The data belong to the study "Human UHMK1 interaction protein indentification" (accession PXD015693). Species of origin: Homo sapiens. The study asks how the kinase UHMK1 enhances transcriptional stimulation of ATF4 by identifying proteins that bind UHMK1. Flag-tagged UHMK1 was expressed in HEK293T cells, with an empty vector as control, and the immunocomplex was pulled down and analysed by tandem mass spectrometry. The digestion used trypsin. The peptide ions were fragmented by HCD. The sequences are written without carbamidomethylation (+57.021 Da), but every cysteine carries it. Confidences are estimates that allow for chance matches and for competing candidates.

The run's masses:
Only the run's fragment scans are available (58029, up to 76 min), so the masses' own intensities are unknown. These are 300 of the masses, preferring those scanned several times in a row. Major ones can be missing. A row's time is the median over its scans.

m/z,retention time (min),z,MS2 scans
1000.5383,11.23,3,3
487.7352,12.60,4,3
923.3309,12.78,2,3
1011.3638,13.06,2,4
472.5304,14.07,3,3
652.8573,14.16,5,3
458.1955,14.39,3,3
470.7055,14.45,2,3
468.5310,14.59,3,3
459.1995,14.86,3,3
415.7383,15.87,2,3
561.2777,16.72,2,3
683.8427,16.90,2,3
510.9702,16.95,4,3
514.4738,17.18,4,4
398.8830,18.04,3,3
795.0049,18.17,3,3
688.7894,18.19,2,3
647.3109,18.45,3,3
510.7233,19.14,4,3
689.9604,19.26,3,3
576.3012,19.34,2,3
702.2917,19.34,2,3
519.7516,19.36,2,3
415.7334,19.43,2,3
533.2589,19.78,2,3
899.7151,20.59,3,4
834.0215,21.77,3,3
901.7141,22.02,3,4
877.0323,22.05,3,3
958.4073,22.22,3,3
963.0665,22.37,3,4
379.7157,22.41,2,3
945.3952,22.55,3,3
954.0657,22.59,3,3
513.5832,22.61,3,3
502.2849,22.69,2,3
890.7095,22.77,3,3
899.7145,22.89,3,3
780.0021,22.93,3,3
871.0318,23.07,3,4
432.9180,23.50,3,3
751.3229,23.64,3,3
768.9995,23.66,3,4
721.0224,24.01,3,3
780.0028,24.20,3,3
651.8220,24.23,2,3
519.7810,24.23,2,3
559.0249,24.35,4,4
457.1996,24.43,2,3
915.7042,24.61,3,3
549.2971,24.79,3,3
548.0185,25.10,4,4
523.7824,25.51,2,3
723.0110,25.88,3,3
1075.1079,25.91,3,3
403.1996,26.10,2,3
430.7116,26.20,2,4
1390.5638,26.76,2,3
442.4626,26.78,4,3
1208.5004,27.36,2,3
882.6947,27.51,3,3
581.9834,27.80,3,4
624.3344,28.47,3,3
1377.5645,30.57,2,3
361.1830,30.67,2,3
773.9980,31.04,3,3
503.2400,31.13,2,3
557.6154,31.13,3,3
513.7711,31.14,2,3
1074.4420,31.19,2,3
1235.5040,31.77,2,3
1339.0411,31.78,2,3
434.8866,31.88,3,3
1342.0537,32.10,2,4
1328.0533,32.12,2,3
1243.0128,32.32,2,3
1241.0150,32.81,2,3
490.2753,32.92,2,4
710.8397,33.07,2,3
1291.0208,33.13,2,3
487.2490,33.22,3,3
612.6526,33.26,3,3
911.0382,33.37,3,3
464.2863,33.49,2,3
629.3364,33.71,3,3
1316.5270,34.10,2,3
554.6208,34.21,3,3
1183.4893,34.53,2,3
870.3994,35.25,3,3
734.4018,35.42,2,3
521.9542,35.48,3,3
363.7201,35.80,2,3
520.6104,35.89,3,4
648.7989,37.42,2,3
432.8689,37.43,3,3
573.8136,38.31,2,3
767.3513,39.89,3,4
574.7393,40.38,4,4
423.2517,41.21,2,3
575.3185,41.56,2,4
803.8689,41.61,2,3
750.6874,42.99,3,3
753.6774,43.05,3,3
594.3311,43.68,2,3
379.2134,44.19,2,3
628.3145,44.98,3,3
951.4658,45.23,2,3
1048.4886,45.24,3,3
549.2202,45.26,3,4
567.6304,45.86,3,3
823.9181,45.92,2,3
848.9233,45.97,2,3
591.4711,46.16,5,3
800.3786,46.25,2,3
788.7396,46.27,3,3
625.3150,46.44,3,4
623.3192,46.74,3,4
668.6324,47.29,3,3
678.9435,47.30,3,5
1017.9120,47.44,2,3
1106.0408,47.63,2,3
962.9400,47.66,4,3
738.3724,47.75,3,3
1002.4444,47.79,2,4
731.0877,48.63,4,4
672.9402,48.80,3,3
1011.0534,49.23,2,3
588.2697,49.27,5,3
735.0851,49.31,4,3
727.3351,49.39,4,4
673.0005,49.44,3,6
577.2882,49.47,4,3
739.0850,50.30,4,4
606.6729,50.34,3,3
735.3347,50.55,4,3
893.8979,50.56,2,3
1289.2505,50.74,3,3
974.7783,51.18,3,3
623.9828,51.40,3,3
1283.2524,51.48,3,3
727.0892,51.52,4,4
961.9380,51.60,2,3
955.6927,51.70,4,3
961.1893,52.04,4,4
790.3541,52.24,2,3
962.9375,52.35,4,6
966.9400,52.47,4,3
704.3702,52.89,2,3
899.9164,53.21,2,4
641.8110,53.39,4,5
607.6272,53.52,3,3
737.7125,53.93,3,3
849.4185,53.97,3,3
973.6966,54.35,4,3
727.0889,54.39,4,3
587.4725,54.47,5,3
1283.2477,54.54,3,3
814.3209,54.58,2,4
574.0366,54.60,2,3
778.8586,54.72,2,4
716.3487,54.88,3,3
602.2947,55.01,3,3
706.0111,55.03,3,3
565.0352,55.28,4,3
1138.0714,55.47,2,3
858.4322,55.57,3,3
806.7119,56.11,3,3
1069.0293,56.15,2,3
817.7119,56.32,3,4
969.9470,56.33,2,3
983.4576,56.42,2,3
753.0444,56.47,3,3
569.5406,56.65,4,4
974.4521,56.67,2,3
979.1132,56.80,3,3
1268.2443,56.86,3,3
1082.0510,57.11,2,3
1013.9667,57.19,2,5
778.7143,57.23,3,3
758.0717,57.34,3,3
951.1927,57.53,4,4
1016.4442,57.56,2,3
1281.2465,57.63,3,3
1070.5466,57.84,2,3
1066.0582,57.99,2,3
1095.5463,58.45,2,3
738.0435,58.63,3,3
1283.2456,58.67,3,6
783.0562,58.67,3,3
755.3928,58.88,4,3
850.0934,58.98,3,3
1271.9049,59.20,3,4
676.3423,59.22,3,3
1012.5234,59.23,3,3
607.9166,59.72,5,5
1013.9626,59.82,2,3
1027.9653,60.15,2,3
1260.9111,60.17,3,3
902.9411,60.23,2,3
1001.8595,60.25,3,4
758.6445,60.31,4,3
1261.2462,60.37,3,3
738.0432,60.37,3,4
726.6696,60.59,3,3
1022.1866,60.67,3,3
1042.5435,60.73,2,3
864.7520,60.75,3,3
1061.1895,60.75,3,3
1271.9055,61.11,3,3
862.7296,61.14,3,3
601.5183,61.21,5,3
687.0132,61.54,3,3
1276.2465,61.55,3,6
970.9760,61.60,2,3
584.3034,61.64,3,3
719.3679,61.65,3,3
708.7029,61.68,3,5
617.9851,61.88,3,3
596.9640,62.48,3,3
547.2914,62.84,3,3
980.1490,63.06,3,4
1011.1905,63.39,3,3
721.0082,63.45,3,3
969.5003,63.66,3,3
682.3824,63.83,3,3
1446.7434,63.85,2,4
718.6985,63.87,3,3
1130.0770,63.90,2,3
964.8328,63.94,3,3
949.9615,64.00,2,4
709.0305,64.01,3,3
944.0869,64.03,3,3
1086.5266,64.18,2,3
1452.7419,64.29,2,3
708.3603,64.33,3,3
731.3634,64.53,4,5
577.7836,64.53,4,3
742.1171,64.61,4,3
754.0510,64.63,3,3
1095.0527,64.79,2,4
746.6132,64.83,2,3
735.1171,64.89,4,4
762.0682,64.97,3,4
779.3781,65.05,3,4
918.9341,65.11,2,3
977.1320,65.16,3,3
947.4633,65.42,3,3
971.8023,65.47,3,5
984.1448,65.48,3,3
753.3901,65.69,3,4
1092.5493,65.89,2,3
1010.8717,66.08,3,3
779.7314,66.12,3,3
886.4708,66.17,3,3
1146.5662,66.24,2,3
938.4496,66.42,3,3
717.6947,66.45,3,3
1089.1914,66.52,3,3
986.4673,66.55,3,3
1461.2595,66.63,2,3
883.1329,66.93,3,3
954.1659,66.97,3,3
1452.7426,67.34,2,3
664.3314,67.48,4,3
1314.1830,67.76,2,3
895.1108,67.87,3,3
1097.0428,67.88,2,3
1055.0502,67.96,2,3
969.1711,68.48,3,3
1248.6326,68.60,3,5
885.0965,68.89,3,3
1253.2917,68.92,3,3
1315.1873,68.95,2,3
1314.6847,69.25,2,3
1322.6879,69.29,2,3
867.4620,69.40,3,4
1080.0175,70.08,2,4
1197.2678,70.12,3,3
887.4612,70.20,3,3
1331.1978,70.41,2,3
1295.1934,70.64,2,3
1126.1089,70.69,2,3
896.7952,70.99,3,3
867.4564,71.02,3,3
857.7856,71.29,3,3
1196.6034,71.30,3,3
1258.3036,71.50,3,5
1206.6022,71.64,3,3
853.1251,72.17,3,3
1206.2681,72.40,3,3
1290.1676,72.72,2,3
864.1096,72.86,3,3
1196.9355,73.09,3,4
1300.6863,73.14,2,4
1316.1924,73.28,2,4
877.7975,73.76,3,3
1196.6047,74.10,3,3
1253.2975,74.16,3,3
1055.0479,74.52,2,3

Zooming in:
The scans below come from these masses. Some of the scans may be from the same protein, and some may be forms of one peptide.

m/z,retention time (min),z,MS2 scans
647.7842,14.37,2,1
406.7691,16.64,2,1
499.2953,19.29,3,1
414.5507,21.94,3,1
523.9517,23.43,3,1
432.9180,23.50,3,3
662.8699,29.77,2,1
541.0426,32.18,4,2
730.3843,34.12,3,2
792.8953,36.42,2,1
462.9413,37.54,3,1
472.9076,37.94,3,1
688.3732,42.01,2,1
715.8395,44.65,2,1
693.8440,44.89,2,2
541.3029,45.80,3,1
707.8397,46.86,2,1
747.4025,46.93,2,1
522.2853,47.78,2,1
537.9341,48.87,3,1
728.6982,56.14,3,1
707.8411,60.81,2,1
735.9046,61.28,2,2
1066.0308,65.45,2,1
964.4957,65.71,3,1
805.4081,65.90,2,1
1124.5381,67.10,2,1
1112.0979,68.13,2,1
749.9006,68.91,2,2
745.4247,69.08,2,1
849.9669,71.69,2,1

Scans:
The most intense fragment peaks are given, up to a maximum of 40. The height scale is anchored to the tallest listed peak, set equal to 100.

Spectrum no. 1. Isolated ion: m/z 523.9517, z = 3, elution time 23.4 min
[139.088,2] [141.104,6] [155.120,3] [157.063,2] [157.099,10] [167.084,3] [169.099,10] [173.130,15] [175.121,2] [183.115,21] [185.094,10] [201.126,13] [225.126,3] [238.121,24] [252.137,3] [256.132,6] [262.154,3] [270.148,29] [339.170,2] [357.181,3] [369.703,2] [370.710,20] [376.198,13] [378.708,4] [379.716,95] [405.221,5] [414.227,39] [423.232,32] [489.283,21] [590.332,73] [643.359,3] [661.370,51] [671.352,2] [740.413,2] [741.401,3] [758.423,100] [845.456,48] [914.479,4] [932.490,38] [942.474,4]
Explained peaks:
175.12,y1 +R
489.28,y5
643.36,y7 +GP
740.41,y8 +P
370.71,y8 2+
414.23,y9 2+ +S
405.22,y9-H2O 2+
Peptide matches: {"MAAAGARLSPGPGSGLR with an M+1 precursor": 0.35}
Protein: Astrotactin-2 (ASTN2, O75129), if the peptide is right

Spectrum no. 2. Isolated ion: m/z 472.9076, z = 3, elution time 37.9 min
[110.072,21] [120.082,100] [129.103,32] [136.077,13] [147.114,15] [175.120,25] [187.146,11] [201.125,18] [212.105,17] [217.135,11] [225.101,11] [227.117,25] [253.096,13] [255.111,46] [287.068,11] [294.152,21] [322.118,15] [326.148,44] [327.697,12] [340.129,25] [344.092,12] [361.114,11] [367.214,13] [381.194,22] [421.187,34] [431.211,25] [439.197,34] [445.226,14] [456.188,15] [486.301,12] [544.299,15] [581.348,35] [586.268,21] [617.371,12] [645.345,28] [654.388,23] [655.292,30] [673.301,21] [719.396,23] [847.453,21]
Explained peaks:
147.11,y1 +K
294.15,y2 +M(ox)
431.21,y3 +H
544.30,y4 +I
645.35,y5 +T
253.10,b2 +(fo)-SH
340.13,b3 +S
439.20,b4 +V
586.27,b5 +F
673.30,b6 +S
129.10,y1-H2O
367.21,y3-CH4SO
581.35,y5-CH4SO
322.12,b3-H2O
421.19,b4-H2O
655.29,b6-H2O
225.10,a2
201.13,internal VT
110.07,immonium H
120.08,immonium F
Peptide matches: {"(fo)-SHSVFSVTIHM(ox)K": 0.70, "S(fo)HSVFSVTIHM(ox)K": 0.10, "SHS(fo)VFSVTIHM(ox)K": 0.05}
Protein: Kinesin-like protein KIF11 (KIF11, P52732)

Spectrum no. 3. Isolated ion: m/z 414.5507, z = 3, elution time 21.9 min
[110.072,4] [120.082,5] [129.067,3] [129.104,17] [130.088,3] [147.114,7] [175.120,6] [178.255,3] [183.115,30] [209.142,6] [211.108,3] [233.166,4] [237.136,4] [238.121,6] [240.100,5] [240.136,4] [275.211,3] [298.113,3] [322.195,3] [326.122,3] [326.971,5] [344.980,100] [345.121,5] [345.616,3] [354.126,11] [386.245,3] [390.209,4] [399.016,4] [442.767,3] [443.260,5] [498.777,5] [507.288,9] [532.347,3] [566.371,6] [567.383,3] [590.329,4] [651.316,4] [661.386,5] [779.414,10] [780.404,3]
Explained peaks: no assignments
Peptide matches: unknown

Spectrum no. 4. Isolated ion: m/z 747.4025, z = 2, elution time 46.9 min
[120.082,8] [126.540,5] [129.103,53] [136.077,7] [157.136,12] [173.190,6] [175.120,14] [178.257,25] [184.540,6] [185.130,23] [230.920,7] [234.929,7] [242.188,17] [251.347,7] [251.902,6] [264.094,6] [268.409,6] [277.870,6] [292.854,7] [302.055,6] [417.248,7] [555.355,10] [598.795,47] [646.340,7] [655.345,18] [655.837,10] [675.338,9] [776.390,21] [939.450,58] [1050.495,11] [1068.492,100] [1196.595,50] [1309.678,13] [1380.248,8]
Explained peaks:
175.12,y1 +R
417.25,y3 +IE
675.34,y5 +EE
776.39,y6 +T
939.45,y7 +Y
1068.49,y8 +E
1196.60,y9 +K
598.80,y9 2+
1309.68,y10 +I
655.35,y10 2+
185.13,b2 +AL
555.36,b5 +IKE
1050.50,y8-H2O
646.34,y10-H2O 2+
157.14,a2
242.19,internal IK
136.08,immonium Y
Peptide matches: {"ALIKEYTEEIER": 0.99}
Protein: Kinesin-like protein KIF11 (KIF11, P52732)

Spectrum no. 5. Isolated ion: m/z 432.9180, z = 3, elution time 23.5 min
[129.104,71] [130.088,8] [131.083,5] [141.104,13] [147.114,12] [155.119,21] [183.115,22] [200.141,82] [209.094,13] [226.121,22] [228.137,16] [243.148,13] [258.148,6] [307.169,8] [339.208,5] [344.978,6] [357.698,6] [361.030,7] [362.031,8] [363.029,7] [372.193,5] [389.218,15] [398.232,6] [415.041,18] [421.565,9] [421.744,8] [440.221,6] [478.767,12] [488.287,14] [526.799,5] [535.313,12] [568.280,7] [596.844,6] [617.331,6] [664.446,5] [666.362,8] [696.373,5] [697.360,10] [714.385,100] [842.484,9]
Explained peaks:
147.11,y1 +K
389.22,y3 +NQ
488.29,y4 +V
617.33,y5 +E
714.39,y6 +P
357.70,y6 2+
842.48,y7 +K
421.74,y7 2+
478.77,y8 2+ +N
535.31,y9 2+ +L
228.14,b2 +NI
129.10,y1-H2O
130.09,y1-NH3
258.15,y2-NH3
372.19,y3-NH3
696.37,y6-H2O
697.36,y6-NH3
526.80,y9-NH3 2+
200.14,a2
243.15,internal NK
440.22,internal PEVN
568.28,internal PEVNQ
Peptide matches: {"NILNKPEVNQK": 0.99}
Protein: Kinesin-like protein KIF11 (KIF11, P52732)

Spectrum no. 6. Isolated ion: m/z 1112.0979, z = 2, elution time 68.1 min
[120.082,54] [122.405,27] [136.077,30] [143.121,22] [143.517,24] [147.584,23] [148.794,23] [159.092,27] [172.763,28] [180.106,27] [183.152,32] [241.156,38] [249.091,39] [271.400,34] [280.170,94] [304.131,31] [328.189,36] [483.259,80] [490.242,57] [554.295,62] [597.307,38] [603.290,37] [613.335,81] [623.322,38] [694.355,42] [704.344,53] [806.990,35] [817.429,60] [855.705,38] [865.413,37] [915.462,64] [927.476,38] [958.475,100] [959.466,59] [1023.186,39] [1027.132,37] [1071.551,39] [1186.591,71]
Explained peaks:
958.48,y10
1071.55,y11 +L
1186.59,y12 +D
241.16,b2 +(fo)-LV
483.26,b5 +GQG
554.30,b6 +A
280.17,b3-H2O
623.32,b7-H2O
694.36,b8-H2O
Peptide matches: {"(fo)-LVGQGASAVLLDLPNSGGEAQAK": 0.40}
Protein: 3-hydroxyacyl-CoA dehydrogenase type-2 (HSD17B10, Q99714), if the peptide is right

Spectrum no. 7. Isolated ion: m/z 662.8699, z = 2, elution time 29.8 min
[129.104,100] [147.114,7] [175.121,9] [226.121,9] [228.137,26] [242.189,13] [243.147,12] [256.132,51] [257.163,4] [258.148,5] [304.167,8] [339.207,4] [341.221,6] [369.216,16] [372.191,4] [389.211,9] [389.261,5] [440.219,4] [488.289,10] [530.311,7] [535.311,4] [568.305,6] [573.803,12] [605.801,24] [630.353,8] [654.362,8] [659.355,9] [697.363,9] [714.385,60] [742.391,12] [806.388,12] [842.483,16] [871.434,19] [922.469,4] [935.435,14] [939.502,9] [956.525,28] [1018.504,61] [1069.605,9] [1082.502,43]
Relative to scan 5, this peptide measures about 27.99 Da heavier. Shared peaks include that scan's y1, y4, y6, y7 and y9 2+. Shifted by that mass: that scan's b2 to 256.13.
Explained peaks:
147.11,y1 +K
488.29,y4 +VNQ
714.39,y6 +PE
842.48,y7 +K
956.53,y8 +N
1069.61,y9 +L
535.31,y9 2+
256.13,b2 +(fo)-NI
369.22,b3 +L
129.10,y1-H2O
257.16,y2-H2O
258.15,y2-NH3
372.19,y3-NH3
697.36,y6-NH3
939.50,y8-NH3
228.14,a2
341.22,a3
654.36,precursor-NH3 2+
243.15,internal NK
440.22,internal PEVN
Peptide matches: {"(fo)-NILNKPEVNQK": 0.85}
Protein: Kinesin-like protein KIF11 (KIF11, P52732)

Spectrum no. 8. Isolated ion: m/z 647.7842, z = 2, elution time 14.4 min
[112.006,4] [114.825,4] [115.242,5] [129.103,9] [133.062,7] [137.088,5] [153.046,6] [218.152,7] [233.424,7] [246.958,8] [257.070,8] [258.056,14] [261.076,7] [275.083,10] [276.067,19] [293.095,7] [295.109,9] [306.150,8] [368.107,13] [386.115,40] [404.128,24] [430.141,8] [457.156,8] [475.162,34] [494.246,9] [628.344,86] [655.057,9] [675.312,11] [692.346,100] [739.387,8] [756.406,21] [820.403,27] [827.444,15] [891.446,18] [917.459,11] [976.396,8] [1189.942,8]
Explained peaks:
494.25,y4
692.35,y6 +PT
820.40,y7 +Q
891.45,y8 +A
276.07,b2 +(fo)-SC
404.13,b3 +Q
475.16,b4 +A
628.34,y6-CH4SO
675.31,y6-NH3
756.41,y7-CH4SO
827.44,y8-CH4SO
258.06,b2-H2O
386.12,b3-H2O
457.16,b4-H2O
Peptide matches: {"(fo)-SCQAQPTTM(ox)AR": 0.85}
Protein: Kappa-casein (CSN3, P02668, Bos taurus), a common contaminant

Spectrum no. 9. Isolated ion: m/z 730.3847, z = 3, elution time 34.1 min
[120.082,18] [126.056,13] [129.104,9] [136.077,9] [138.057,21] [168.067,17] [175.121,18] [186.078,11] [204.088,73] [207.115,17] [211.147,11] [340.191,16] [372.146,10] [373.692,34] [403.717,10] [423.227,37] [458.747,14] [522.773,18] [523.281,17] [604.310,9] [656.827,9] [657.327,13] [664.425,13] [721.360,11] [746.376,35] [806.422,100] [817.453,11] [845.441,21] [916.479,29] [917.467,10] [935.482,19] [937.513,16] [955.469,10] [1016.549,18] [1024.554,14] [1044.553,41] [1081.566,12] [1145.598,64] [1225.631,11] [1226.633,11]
Explained peaks:
175.12,y1 +R
806.42,y8
403.72,y8 2+
935.48,y9 +E
1145.60,y11 +PL
604.31,b6
746.38,b8 +AA
373.69,b8 2+
845.44,b9 +V
423.23,b9 2+
916.48,b10 +A
458.75,b10 2+
1044.55,b11 +Q
522.77,b11 2+
917.47,y9-H2O
657.33,b7-H2O
817.45,a9
1016.55,a11
211.15,internal PL
340.19,internal PLE
Peptide matches: {"(fo)-GHGRPAAAVAQPLEPGPGPPER": 0.25}
Protein: BTB/POZ domain-containing protein KCTD2 (KCTD2, Q14681), if the peptide is right

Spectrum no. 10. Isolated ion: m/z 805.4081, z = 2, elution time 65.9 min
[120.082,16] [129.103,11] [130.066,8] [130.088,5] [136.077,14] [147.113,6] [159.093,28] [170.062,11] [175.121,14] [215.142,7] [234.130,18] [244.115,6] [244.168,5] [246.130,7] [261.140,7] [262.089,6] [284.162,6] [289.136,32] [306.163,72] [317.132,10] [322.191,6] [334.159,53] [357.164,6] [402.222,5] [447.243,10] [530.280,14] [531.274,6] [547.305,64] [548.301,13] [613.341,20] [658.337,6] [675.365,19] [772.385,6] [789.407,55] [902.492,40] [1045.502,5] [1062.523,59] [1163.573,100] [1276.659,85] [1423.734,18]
Explained peaks:
175.12,y1 +R
322.19,y2 +F
547.31,y4 +PQ
675.37,y5 +Q
789.41,y6 +N
902.49,y7 +I
1062.52,y8 +C
1163.57,y9 +T
1276.66,y10 +L
1423.73,y11 +F
334.16,b2 +WF
447.24,b3 +L
658.34,y5-NH3
772.39,y6-NH3
530.28,b4-H2O
1045.50,b8-H2O
306.16,a2
215.14,internal LT
262.09,internal TC
120.08,immonium F
159.09,immonium W
Peptide matches: {"WFLTCINQPQFR": 0.99}
Protein: Elongation factor 1-gamma (EEF1G, P26641)

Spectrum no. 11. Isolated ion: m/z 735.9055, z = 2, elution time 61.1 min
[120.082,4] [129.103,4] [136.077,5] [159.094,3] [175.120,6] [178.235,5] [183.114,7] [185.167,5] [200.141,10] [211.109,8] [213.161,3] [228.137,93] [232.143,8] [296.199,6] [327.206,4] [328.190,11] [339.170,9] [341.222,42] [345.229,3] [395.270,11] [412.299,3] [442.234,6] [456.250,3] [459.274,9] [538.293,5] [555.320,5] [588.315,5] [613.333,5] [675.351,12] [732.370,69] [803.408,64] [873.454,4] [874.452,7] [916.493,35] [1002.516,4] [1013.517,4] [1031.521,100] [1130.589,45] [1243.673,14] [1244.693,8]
Explained peaks:
175.12,y1 +R
232.14,y2 +G
345.23,y3 +I
459.27,y4 +N
588.32,y5 +E
675.35,y6 +S
732.37,y7 +G
803.41,y8 +A
916.49,y9 +L
1031.52,y10 +D
1130.59,y11 +V
1243.67,y12 +L
228.14,b2 +LN
341.22,b3 +L
555.32,b5 +VD
1013.52,y10-H2O
613.33,y12-H2O 2+
211.11,b2-NH3
538.29,b5-NH3
200.14,a2
185.17,internal LV-CO
213.16,internal LV
327.21,internal NLV
328.19,internal LVD
442.23,internal NLVD
Peptide matches: {"LNLVDLAGSENIGR": 0.99}
Protein: Kinesin-like protein KIF11 (KIF11, P52732)

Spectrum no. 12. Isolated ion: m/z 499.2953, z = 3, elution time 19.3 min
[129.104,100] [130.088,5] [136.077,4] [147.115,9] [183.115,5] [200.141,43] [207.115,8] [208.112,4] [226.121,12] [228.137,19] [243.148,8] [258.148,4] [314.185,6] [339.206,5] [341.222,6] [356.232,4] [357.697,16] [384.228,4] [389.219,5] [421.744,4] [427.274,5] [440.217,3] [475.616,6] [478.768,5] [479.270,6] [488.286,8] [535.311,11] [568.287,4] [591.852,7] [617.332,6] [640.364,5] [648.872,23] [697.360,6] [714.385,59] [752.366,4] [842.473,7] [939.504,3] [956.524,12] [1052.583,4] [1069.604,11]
Relative to scan 5, this peptide measures about 199.13 Da heavier. Shared peaks include scan 5's y4, y5, y6, y6 2+, y7, y7 2+, y8 2+ and y9 2+. Moved by the same mass: scan 5's b2 to 427.27 (b4 here).
Explained peaks:
147.12,y1 +K
389.22,y3 +NQ
488.29,y4 +V
617.33,y5 +E
714.39,y6 +P
357.70,y6 2+
842.47,y7 +K
421.74,y7 2+
956.52,y8 +N
478.77,y8 2+
1069.60,y9 +L
535.31,y9 2+
591.85,y10 2+ +I
648.87,y11 2+ +N
475.62,y12 3+ +K
200.14,b2 +AK
314.19,b3 +N
427.27,b4 +I
129.10,y1-H2O
130.09,y1-NH3
258.15,y2-NH3
697.36,y6-NH3
939.50,y8-NH3
1052.58,y9-NH3
640.36,y11-NH3 2+
183.12,b2-NH3
228.14,internal NI
243.15,internal KN
341.22,internal NIL
356.23,internal KNI
440.22,internal PEVN
Peptide matches: {"AKNILNKPEVNQK": 0.99}
Protein: Kinesin-like protein KIF11 (KIF11, P52732)

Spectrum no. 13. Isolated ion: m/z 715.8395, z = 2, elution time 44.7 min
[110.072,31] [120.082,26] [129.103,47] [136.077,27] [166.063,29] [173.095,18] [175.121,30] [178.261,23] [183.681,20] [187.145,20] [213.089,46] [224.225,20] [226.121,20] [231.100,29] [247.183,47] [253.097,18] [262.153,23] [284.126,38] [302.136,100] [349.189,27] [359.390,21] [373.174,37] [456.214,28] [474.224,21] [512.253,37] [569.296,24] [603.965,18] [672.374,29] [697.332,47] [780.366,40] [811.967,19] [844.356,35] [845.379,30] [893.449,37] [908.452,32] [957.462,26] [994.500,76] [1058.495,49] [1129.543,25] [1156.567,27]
Explained peaks:
175.12,y1 +R
262.15,y2 +S
349.19,y3 +S
512.25,y4 +Y
697.33,y6 +NA
844.36,y7 +M(ox)
957.46,y8 +L
1058.50,y9 +T
1129.54,y10 +A
231.10,b2 +(fo)-TT
302.14,b3 +A
373.17,b4 +A
474.22,b5 +T
994.50,y9-CH4SO
213.09,b2-H2O
284.13,b3-H2O
456.21,b5-H2O
569.30,b6-H2O
173.10,internal TA
136.08,immonium Y
Peptide matches: {"(fo)-TTAATLM(ox)NAYSSR": 0.90}
Protein: Kinesin-like protein KIF11 (KIF11, P52732)

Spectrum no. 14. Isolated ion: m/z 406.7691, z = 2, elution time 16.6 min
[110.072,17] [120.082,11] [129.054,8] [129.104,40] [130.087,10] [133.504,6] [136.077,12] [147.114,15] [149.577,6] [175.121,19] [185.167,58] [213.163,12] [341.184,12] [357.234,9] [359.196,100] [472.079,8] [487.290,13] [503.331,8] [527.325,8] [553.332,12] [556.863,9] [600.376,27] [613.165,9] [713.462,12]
Explained peaks:
147.11,y1 +K
359.20,y3 +PD
487.29,y4 +K
600.38,y5 +L
713.46,y6 +I
357.23,y6 2+
213.16,b2 +VI
129.10,y1-H2O
130.09,y1-NH3
341.18,y3-H2O
185.17,a2
Peptide matches: {"VILKPDK": 0.90}
Protein: Pre-mRNA-processing-splicing factor 8 (PRPF8, Q6P2Q9)

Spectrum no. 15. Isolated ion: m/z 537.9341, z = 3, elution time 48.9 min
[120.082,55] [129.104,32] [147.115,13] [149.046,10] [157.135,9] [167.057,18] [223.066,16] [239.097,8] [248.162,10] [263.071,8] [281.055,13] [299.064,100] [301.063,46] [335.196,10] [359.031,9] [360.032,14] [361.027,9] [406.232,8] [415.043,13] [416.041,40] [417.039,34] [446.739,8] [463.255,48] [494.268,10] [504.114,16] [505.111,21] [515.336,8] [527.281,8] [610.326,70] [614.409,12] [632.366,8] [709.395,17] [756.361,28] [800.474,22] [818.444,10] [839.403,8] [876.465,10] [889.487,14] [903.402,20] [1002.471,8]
Explained peaks:
147.12,y1 +K
248.16,y2 +T
335.20,y3 +S
406.23,y4 +A
463.26,y5 +G
610.33,y6 +F
709.40,y7 +V
494.27,b4
756.36,b6 +FD
903.40,b7 +M(ox)
1002.47,b8 +V
129.10,y1-H2O
839.40,y8-NH3
120.08,immonium F
Peptide matches: {"KTYTFDM(ox)VFGASTK": 0.99}
Protein: Kinesin-like protein KIF11 (KIF11, P52732)

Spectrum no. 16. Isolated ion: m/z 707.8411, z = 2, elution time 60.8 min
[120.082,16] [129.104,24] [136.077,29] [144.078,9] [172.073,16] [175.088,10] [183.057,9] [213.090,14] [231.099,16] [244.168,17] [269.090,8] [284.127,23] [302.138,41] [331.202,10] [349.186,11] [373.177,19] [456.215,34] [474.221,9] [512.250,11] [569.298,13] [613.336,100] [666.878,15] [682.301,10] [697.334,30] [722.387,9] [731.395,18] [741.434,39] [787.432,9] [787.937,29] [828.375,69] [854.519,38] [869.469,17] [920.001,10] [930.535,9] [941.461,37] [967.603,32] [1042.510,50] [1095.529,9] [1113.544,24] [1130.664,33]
Compared with scan 13, the neutral mass is about 16.00 Da lighter. Shared peaks include that scan's b2, b3, b4, b5, y3, y4 and y6. Moved by the same mass: scan 13's y7 to 828.38, y8 to 941.46, y9 to 1042.51, y10 to 1113.54.
Explained peaks:
349.19,y3 +SSR
512.25,y4 +Y
697.33,y6 +NA
828.38,y7 +M
941.46,y8 +L
1042.51,y9 +T
1113.54,y10 +A
231.10,b2 +(fo)-TT
302.14,b3 +A
373.18,b4 +A
474.22,b5 +T
1095.53,y10-H2O
213.09,b2-H2O
284.13,b3-H2O
456.22,b5-H2O
569.30,b6-H2O
136.08,immonium Y
Peptide matches: {"(fo)-TTAATLMNAYSSR": 0.85}
Protein: Kinesin-like protein KIF11 (KIF11, P52732)

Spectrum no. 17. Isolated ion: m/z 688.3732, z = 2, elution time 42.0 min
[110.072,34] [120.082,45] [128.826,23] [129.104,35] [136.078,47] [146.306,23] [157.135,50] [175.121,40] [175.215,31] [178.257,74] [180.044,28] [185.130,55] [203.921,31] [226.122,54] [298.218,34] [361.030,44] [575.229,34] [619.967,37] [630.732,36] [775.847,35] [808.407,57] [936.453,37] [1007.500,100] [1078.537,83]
Explained peaks:
175.12,y1 +R
808.41,y7
936.45,y8 +Q
1007.50,y9 +A
1078.54,y10 +A
185.13,b2 +AL
298.22,b3 +I
157.14,a2
136.08,immonium Y
Peptide matches: {"ALIAAQYS(fo)GAQVR": 0.80}
Protein: Elongation factor 1-gamma (EEF1G, P26641), if the peptide is right

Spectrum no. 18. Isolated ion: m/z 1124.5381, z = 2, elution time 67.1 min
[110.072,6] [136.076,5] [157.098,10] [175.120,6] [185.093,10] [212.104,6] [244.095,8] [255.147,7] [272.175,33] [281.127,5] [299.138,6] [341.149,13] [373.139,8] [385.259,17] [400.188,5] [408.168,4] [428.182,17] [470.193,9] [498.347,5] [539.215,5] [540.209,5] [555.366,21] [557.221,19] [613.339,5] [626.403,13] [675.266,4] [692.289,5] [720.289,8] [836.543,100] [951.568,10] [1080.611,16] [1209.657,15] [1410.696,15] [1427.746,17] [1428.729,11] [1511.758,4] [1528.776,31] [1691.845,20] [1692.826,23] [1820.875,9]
Explained peaks:
175.12,y1 +R
272.18,y2 +P
385.26,y3 +I
498.35,y4 +I
555.37,y5 +G
626.40,y6 +A
836.54,y8 +PL
951.57,y9 +D
1080.61,y10 +E
1209.66,y11 +E
1528.78,y13 +TW(diox)
1691.85,y14 +Y
1820.88,y15 +E
185.09,b2 +SP
299.14,b3 +N
428.18,b4 +E
557.22,b5 +E
720.29,b6 +Y
255.15,y2-NH3
1410.70,y12-NH3
1511.76,y13-NH3
281.13,b3-H2O
539.22,b5-H2O
157.10,a2
400.19,a4
692.29,a6
212.10,internal PN
244.10,internal NE
341.15,internal PNE
373.14,internal NEE
470.19,internal PNEE
136.08,immonium Y
Peptide matches: {"SPNEEYTW(diox)EEDPLAGIIPR": 0.90}
Protein: Kinesin-like protein KIF11 (KIF11, P52732)

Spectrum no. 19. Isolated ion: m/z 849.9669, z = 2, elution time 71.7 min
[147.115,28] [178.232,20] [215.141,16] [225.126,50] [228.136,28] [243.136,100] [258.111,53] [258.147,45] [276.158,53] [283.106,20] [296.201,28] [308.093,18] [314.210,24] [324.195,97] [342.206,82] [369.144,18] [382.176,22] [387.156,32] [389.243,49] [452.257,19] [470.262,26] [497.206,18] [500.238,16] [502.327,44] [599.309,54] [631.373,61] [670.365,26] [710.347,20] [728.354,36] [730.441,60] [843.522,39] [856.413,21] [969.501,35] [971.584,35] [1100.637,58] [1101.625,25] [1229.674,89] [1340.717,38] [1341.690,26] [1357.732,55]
Explained peaks:
147.12,y1 +K
276.16,y2 +E
389.24,y3 +I
502.33,y4 +L
631.37,y5 +E
730.44,y6 +V
843.52,y7 +I
971.58,y8 +Q
1100.64,y9 +E
1229.67,y10 +E
1357.73,y11 +Q
243.14,b2 +(fo)-LT
342.21,b3 +V
470.26,b4 +Q
599.31,b5 +E
728.35,b6 +E
856.41,b7 +Q
969.50,b8 +I
258.15,y2-H2O
1340.72,y11-NH3
670.37,y11-H2O 2+
225.13,b2-H2O
324.20,b3-H2O
452.26,b4-H2O
710.35,b6-H2O
215.14,a2
314.21,a3
228.14,internal VQ
258.11,internal QE
369.14,internal QEE-H2O
387.16,internal QEE
500.24,internal EEQI
Peptide matches: {"(fo)-LTVQEEQIVELIEK": 0.85}
Protein: Kinesin-like protein KIF11 (KIF11, P52732)

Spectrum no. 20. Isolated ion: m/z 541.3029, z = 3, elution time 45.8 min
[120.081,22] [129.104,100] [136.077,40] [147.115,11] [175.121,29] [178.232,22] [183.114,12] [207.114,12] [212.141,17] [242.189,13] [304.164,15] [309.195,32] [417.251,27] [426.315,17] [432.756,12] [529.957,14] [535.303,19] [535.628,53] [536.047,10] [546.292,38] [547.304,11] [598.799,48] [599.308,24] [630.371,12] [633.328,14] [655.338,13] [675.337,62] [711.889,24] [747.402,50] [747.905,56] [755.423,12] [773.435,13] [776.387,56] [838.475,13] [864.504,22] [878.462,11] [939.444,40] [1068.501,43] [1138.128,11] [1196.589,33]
Compared with scan 4, the neutral mass is about 128.10 Da heavier. The peaks in common include scan 4's y3, y5, y6, y7, y8, y9, y9 2+ and y10 2+.
Explained peaks:
175.12,y1 +R
304.16,y2 +E
417.25,y3 +I
546.29,y4 +E
675.34,y5 +E
776.39,y6 +T
939.44,y7 +Y
1068.50,y8 +E
1196.59,y9 +K
598.80,y9 2+
655.34,y10 2+ +I
711.89,y11 2+ +L
747.40,y12 2+ +A
426.32,b4
183.11,b2-NH3
535.30,precursor-H2O 3+
535.63,precursor-NH3 3+
242.19,internal IK
136.08,immonium Y
747.91,y12 2+ isotope
Peptide matches: {"KALIKEYTEEIER": 0.99}
Protein: Kinesin-like protein KIF11 (KIF11, P52732)

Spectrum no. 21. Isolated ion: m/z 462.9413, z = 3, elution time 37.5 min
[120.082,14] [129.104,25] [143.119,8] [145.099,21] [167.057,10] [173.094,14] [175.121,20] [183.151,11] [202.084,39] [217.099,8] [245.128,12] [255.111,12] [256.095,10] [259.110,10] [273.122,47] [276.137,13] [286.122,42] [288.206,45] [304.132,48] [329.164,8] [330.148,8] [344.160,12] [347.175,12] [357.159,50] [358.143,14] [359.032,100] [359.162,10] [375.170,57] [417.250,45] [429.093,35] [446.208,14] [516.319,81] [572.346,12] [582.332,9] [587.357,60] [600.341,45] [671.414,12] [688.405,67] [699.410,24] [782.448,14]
Explained peaks:
417.25,y5
587.36,y7 +GL
688.41,y8 +T
699.41,b7
129.10,y1-H2O
782.45,b8-H2O
Peptide matches: {"ISTGNLITGLAAGAK": 0.55}
Protein: Carbamoyl-phosphate synthase [ammonia], mitochondrial (CPS1, P31327), if the peptide is right

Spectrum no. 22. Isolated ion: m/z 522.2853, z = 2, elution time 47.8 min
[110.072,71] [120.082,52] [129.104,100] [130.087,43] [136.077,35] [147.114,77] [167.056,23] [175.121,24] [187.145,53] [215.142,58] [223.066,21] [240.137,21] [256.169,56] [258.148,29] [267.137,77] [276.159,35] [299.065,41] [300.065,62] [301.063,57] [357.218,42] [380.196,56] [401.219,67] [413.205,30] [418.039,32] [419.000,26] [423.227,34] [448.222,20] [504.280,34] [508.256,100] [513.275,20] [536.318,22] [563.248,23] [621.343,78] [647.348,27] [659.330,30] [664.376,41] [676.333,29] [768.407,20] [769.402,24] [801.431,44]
Explained peaks:
147.11,y1 +K
276.16,y2 +E
423.23,y3 +F
536.32,y4 +I
664.38,y5 +Q
801.43,y6 +H
401.22,y6 2+
380.20,b3 +(fo)-TLH
508.26,b4 +Q
621.34,b5 +I
768.41,b6 +F
129.10,y1-H2O
130.09,y1-NH3
258.15,y2-H2O
647.35,y5-NH3
215.14,a2
513.28,precursor-H2O 2+
110.07,immonium H
120.08,immonium F
Peptide matches: {"(fo)-TLHQIFEK": 0.85}
Protein: Kinesin-like protein KIF11 (KIF11, P52732)

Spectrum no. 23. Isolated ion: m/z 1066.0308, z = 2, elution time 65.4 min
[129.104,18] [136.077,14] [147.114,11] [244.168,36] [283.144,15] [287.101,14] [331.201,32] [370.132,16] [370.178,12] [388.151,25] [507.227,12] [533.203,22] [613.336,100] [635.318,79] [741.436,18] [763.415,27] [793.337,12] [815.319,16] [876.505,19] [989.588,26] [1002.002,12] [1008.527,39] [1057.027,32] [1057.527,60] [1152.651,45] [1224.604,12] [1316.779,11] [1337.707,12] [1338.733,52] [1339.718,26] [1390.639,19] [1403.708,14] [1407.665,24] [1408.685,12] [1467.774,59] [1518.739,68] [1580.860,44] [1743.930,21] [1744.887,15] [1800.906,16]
Explained peaks:
147.11,y1 +K
244.17,y2 +P
613.34,y6
1518.74,b14
129.10,y1-H2O
1057.03,precursor-H2O 2+
1057.53,precursor-NH3 2+
Peptide matches: {"KPRCGVPDSGGFM(ox)LTPGNPK": 0.50, "TNDHRNEFQEIMKNINK": 0.15}
Protein: Neutrophil collagenase (MMP8, P22894), if the peptide is right

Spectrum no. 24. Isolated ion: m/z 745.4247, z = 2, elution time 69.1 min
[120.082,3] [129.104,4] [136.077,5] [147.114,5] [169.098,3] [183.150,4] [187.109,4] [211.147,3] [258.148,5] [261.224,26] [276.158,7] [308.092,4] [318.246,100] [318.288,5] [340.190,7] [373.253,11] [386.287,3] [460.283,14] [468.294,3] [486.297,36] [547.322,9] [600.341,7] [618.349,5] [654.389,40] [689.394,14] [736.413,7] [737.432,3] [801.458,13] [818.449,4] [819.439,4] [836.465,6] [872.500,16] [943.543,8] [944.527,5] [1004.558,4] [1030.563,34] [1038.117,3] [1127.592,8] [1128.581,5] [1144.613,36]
Explained peaks:
460.28,y4
618.35,y6 +TG
258.15,b2 +KE
468.29,b4 +PL
872.50,b8
1030.56,b10 +TG
1144.61,b11 +N
600.34,y6-H2O
801.46,y8-NH3
1004.56,y10-H2O
1127.59,b11-NH3
736.41,precursor-H2O 2+
340.19,internal EPL
120.08,immonium F
Peptide matches: {"KEPLFGISTGNLIT": 0.85}
Protein: Carbamoyl-phosphate synthase [ammonia], mitochondrial (CPS1, P31327)

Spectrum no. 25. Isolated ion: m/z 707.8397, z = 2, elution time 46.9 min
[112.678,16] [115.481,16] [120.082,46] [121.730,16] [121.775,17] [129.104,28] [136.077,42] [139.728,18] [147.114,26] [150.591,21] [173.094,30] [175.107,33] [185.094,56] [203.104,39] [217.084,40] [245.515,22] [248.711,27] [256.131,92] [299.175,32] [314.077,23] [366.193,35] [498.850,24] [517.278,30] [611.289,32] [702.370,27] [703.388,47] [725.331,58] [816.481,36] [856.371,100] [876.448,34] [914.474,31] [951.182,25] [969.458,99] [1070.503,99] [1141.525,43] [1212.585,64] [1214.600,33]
Explained peaks:
611.29,y5
725.33,y6 +N
856.37,y7 +M
969.46,y8 +L
1070.50,y9 +T
1212.59,y11 +AA
203.10,b2 +TT
185.09,b2-H2O
256.13,b3-H2O
175.11,a2
173.09,internal TA
136.08,immonium Y
Peptide matches: {"TTAATLMNAYS(fo)SR": 0.45, "TTAATLMNAYSS(fo)R": 0.45}
Protein: Kinesin-like protein KIF11 (KIF11, P52732)

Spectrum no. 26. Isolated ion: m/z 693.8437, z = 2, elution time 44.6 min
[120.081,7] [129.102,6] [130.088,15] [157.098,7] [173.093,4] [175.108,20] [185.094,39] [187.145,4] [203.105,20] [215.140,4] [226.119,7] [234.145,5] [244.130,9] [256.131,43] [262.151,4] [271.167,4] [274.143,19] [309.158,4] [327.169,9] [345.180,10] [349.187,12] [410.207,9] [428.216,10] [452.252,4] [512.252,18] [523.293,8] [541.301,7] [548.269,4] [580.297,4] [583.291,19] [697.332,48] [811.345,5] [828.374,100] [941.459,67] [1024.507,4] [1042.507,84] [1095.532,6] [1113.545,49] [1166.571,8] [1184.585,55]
Against scan 16, the neutral mass is about 27.99 Da lighter. Recurring here: that scan's y3, y4, y6, y7, y8, y9 and y10. Shifted by that mass: scan 16's b2 to 203.11, b3 to 274.14, b4 to 345.18.
Explained peaks:
262.15,y2 +SR
349.19,y3 +S
512.25,y4 +Y
583.29,y5 +A
697.33,y6 +N
828.37,y7 +M
941.46,y8 +L
1042.51,y9 +T
1113.55,y10 +A
1184.59,y11 +A
203.11,b2 +TT
274.14,b3 +A
345.18,b4 +A
811.35,y7-NH3
1024.51,y9-H2O
1095.53,y10-H2O
548.27,y10-H2O 2+
1166.57,y11-H2O
185.09,b2-H2O
256.13,b3-H2O
327.17,b4-H2O
428.22,b5-H2O
541.30,b6-H2O
175.11,a2
173.09,internal TA
187.15,internal TL-CO
215.14,internal TL
226.12,internal TAA-H2O
244.13,internal TAA
Peptide matches: {"TTAATLMNAYSSR": 0.99}
Protein: Kinesin-like protein KIF11 (KIF11, P52732)

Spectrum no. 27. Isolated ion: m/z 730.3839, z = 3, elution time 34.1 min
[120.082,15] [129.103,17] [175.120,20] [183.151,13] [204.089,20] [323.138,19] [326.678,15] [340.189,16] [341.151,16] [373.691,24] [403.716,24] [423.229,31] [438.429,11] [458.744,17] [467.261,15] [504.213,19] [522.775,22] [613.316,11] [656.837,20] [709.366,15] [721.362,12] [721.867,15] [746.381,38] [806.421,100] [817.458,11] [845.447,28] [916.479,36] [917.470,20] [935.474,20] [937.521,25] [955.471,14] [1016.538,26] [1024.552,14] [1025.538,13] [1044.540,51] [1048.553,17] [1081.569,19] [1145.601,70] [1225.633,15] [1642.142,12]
Explained peaks:
175.12,y1 +R
326.68,y6 2+
709.37,y7 +G
806.42,y8 +P
403.72,y8 2+
935.47,y9 +E
1048.55,y10 +L
1145.60,y11 +P
746.38,b8
373.69,b8 2+
845.45,b9 +V
423.23,b9 2+
916.48,b10 +A
458.74,b10 2+
1044.54,b11 +Q
522.78,b11 2+
917.47,y9-H2O
340.19,internal PLE
Peptide matches: {"(fo)-GHGRPAAAVAQPLEPGPGPPER": 0.35}
Protein: BTB/POZ domain-containing protein KCTD2 (KCTD2, Q14681), if the peptide is right

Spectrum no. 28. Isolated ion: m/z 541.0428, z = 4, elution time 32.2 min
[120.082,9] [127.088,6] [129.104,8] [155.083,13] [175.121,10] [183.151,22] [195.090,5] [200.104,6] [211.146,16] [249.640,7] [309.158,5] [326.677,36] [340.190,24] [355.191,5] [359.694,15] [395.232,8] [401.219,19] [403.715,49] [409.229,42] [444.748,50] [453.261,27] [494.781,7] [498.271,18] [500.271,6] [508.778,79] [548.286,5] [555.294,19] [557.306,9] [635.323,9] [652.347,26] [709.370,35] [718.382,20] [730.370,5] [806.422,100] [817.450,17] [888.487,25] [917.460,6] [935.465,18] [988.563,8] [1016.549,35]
Explained peaks:
175.12,y1 +R
401.22,y3 +PE
498.27,y4 +P
249.64,y4 2+
555.29,y5 +G
652.35,y6 +P
326.68,y6 2+
709.37,y7 +G
355.19,y7 2+
806.42,y8 +P
403.72,y8 2+
935.47,y9 +E
195.09,b2 +GH
718.38,b8
359.69,b8 2+
817.45,b9 +V
409.23,b9 2+
888.49,b10 +A
444.75,b10 2+
1016.55,b11 +Q
508.78,b11 2+
557.31,b12 2+ +P
635.32,y6-NH3
917.46,y9-H2O
127.09,internal PG-CO
155.08,internal PG
183.15,internal PL-CO
200.10,internal AQ
211.15,internal PL
309.16,internal PGPG
340.19,internal PLE
Peptide matches: {"GHGRPAAAVAQPLEPGPGPPER": 0.99}
Protein: BTB/POZ domain-containing protein KCTD2 (KCTD2, Q14681)

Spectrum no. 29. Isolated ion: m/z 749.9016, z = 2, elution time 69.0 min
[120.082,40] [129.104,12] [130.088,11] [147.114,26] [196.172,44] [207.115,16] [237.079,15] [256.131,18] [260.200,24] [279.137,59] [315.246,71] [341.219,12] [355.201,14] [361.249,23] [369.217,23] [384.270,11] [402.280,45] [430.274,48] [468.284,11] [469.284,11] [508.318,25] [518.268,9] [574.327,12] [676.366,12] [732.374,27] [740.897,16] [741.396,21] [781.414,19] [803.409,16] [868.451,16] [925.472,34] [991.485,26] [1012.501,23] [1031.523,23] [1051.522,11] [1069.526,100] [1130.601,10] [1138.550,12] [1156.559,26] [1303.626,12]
Explained peaks:
732.37,y7
803.41,y8 +A
1031.52,y10 +DL
1130.60,y11 +V
256.13,b2 +(fo)-LN
369.22,b3 +L
468.28,b4 +V
341.22,a3
740.90,precursor-H2O 2+
741.40,precursor-NH3 2+
Peptide matches: {"(fo)-LNLVDLAGSENIGR": 0.40}
Protein: Kinesin-like protein KIF11 (KIF11, P52732), if the peptide is right

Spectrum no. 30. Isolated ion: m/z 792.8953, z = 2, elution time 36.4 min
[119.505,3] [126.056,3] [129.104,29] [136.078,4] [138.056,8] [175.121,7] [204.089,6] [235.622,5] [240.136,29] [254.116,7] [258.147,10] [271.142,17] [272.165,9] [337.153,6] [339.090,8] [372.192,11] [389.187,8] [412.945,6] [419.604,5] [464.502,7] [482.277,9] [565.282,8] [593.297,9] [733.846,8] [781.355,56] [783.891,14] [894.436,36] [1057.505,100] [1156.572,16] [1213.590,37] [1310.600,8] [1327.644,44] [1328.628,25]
Explained peaks:
175.12,y1 +R
565.28,y4 +ENF
781.36,y6 +SE
894.44,y7 +I
1057.51,y8 +Y
1156.57,y9 +V
1213.59,y10 +G
1327.64,y11 +N
258.15,b2 +EK
372.19,b3 +N
1310.60,y11-NH3
240.14,b2-H2O
783.89,precursor-H2O 2+
271.14,internal NGV
136.08,immonium Y
Peptide matches: {"EKNGVYISEENFR": 0.99}
Protein: Kinesin-like protein KIF11 (KIF11, P52732)

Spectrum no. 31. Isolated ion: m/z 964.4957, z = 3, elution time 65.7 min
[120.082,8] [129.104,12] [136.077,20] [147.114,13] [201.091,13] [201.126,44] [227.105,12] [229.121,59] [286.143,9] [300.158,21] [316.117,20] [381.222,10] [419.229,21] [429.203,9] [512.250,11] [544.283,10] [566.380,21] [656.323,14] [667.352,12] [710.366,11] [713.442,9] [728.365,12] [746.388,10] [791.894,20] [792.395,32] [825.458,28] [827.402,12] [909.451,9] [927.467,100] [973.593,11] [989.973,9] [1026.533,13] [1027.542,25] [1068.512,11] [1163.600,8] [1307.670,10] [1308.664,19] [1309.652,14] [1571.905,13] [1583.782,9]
Explained peaks: no assignments
Peptide matches: no peptide assigned

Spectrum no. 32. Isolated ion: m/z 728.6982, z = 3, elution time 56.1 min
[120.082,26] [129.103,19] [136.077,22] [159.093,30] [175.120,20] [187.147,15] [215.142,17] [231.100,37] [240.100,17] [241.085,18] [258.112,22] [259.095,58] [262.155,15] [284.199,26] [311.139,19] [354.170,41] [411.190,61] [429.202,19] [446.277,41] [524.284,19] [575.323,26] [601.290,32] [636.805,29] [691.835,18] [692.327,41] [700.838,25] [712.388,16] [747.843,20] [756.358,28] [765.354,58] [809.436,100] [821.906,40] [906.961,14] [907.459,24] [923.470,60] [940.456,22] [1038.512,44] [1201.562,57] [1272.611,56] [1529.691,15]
Explained peaks:
175.12,y1 +R
262.16,y2 +S
446.28,y4 +AL
575.32,y5 +E
712.39,y6 +H
809.44,y7 +P
923.47,y8 +N
1038.51,y9 +D
1201.56,y10 +Y
601.29,y10 2+
1272.61,y11 +A
636.81,y11 2+
700.84,y12 2+ +Q
1529.69,y13 +E
765.35,y13 2+
821.91,y14 2+ +I
906.96,y16 2+ +GL
259.10,b2 +EE
429.20,b4 +LG
691.84,y12-H2O 2+
692.33,y12-NH3 2+
756.36,y13-H2O 2+
241.09,b2-H2O
354.17,b3-H2O
411.19,b4-H2O
524.28,b5-H2O
231.10,a2
240.10,internal EQ-H2O
258.11,internal EQ
284.20,internal LGL
136.08,immonium Y
907.46,y16 2+ isotope
Peptide matches: {"EELGLIEQAYDNPHEALSR": 0.99}
Protein: Pre-mRNA-processing-splicing factor 8 (PRPF8, Q6P2Q9)

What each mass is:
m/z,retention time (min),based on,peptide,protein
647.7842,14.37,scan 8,(fo)-SCQAQPTTM(ox)AR,"CSN3 of Bos taurus, a contaminant"
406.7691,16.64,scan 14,VILKPDK,PRPF8
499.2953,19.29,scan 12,AKNILNKPEVNQK,KIF11
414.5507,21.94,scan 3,unlabelled,-
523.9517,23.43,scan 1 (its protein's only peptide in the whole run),MAAAGARLSPGPGSGLR with an M+1 precursor (only a guess),"ASTN2, if the peptide is right (rests on one peptide)"
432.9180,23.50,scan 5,NILNKPEVNQK,KIF11
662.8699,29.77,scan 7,(fo)-NILNKPEVNQK,KIF11
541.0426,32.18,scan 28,GHGRPAAAVAQPLEPGPGPPER,KCTD2
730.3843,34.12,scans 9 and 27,(fo)-GHGRPAAAVAQPLEPGPGPPER (only a guess),"KCTD2, if the peptide is right"
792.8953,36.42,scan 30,EKNGVYISEENFR,KIF11
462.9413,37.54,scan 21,ISTGNLITGLAAGAK (uncertain),"CPS1, if the peptide is right"
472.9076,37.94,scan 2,(fo)-SHSVFSVTIHM(ox)K (site uncertain),KIF11
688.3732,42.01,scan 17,ALIAAQYS(fo)GAQVR (uncertain),"EEF1G, if the peptide is right"
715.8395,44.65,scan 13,(fo)-TTAATLM(ox)NAYSSR,KIF11
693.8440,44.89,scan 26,TTAATLMNAYSSR,KIF11
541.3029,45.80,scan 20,KALIKEYTEEIER,KIF11
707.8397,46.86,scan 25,TTAATLMNAYS(fo)SR (site uncertain),KIF11
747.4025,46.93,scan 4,ALIKEYTEEIER,KIF11
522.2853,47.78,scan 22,(fo)-TLHQIFEK,KIF11
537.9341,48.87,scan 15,KTYTFDM(ox)VFGASTK,KIF11
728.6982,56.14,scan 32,EELGLIEQAYDNPHEALSR,PRPF8
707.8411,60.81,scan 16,(fo)-TTAATLMNAYSSR,KIF11
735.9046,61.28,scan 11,LNLVDLAGSENIGR,KIF11
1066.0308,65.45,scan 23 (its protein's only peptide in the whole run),KPRCGVPDSGGFM(ox)LTPGNPK (only a guess),"MMP8, if the peptide is right (rests on one peptide)"
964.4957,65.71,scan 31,unlabelled,-
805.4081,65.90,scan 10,WFLTCINQPQFR,EEF1G
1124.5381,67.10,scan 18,SPNEEYTW(diox)EEDPLAGIIPR,KIF11
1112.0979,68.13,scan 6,(fo)-LVGQGASAVLLDLPNSGGEAQAK (only a guess),"HSD17B10, if the peptide is right"
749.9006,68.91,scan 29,(fo)-LNLVDLAGSENIGR (only a guess),"KIF11, if the peptide is right"
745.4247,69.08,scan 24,KEPLFGISTGNLIT,CPS1
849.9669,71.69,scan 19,(fo)-LTVQEEQIVELIEK,KIF11

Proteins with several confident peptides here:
- Scans 2, 4, 5, 7, 11, 12, 13, 15, 16, 18, 19, 20, 22, 25, 26 and 30: 12 peptides of Kinesin-like protein KIF11 (KIF11, P52732). These scans cover residues 64-77, 120-146, 222-246, 261-274, 356-368, 372-384, 394-406 and 412-425 of its 1056 residues. Scan 29 may belong here too.
- Scans 14 and 32: 2 peptides of Pre-mRNA-processing-splicing factor 8 (PRPF8, Q6P2Q9). These scans cover residues 862-880 and 1952-1958 of its 2335 residues.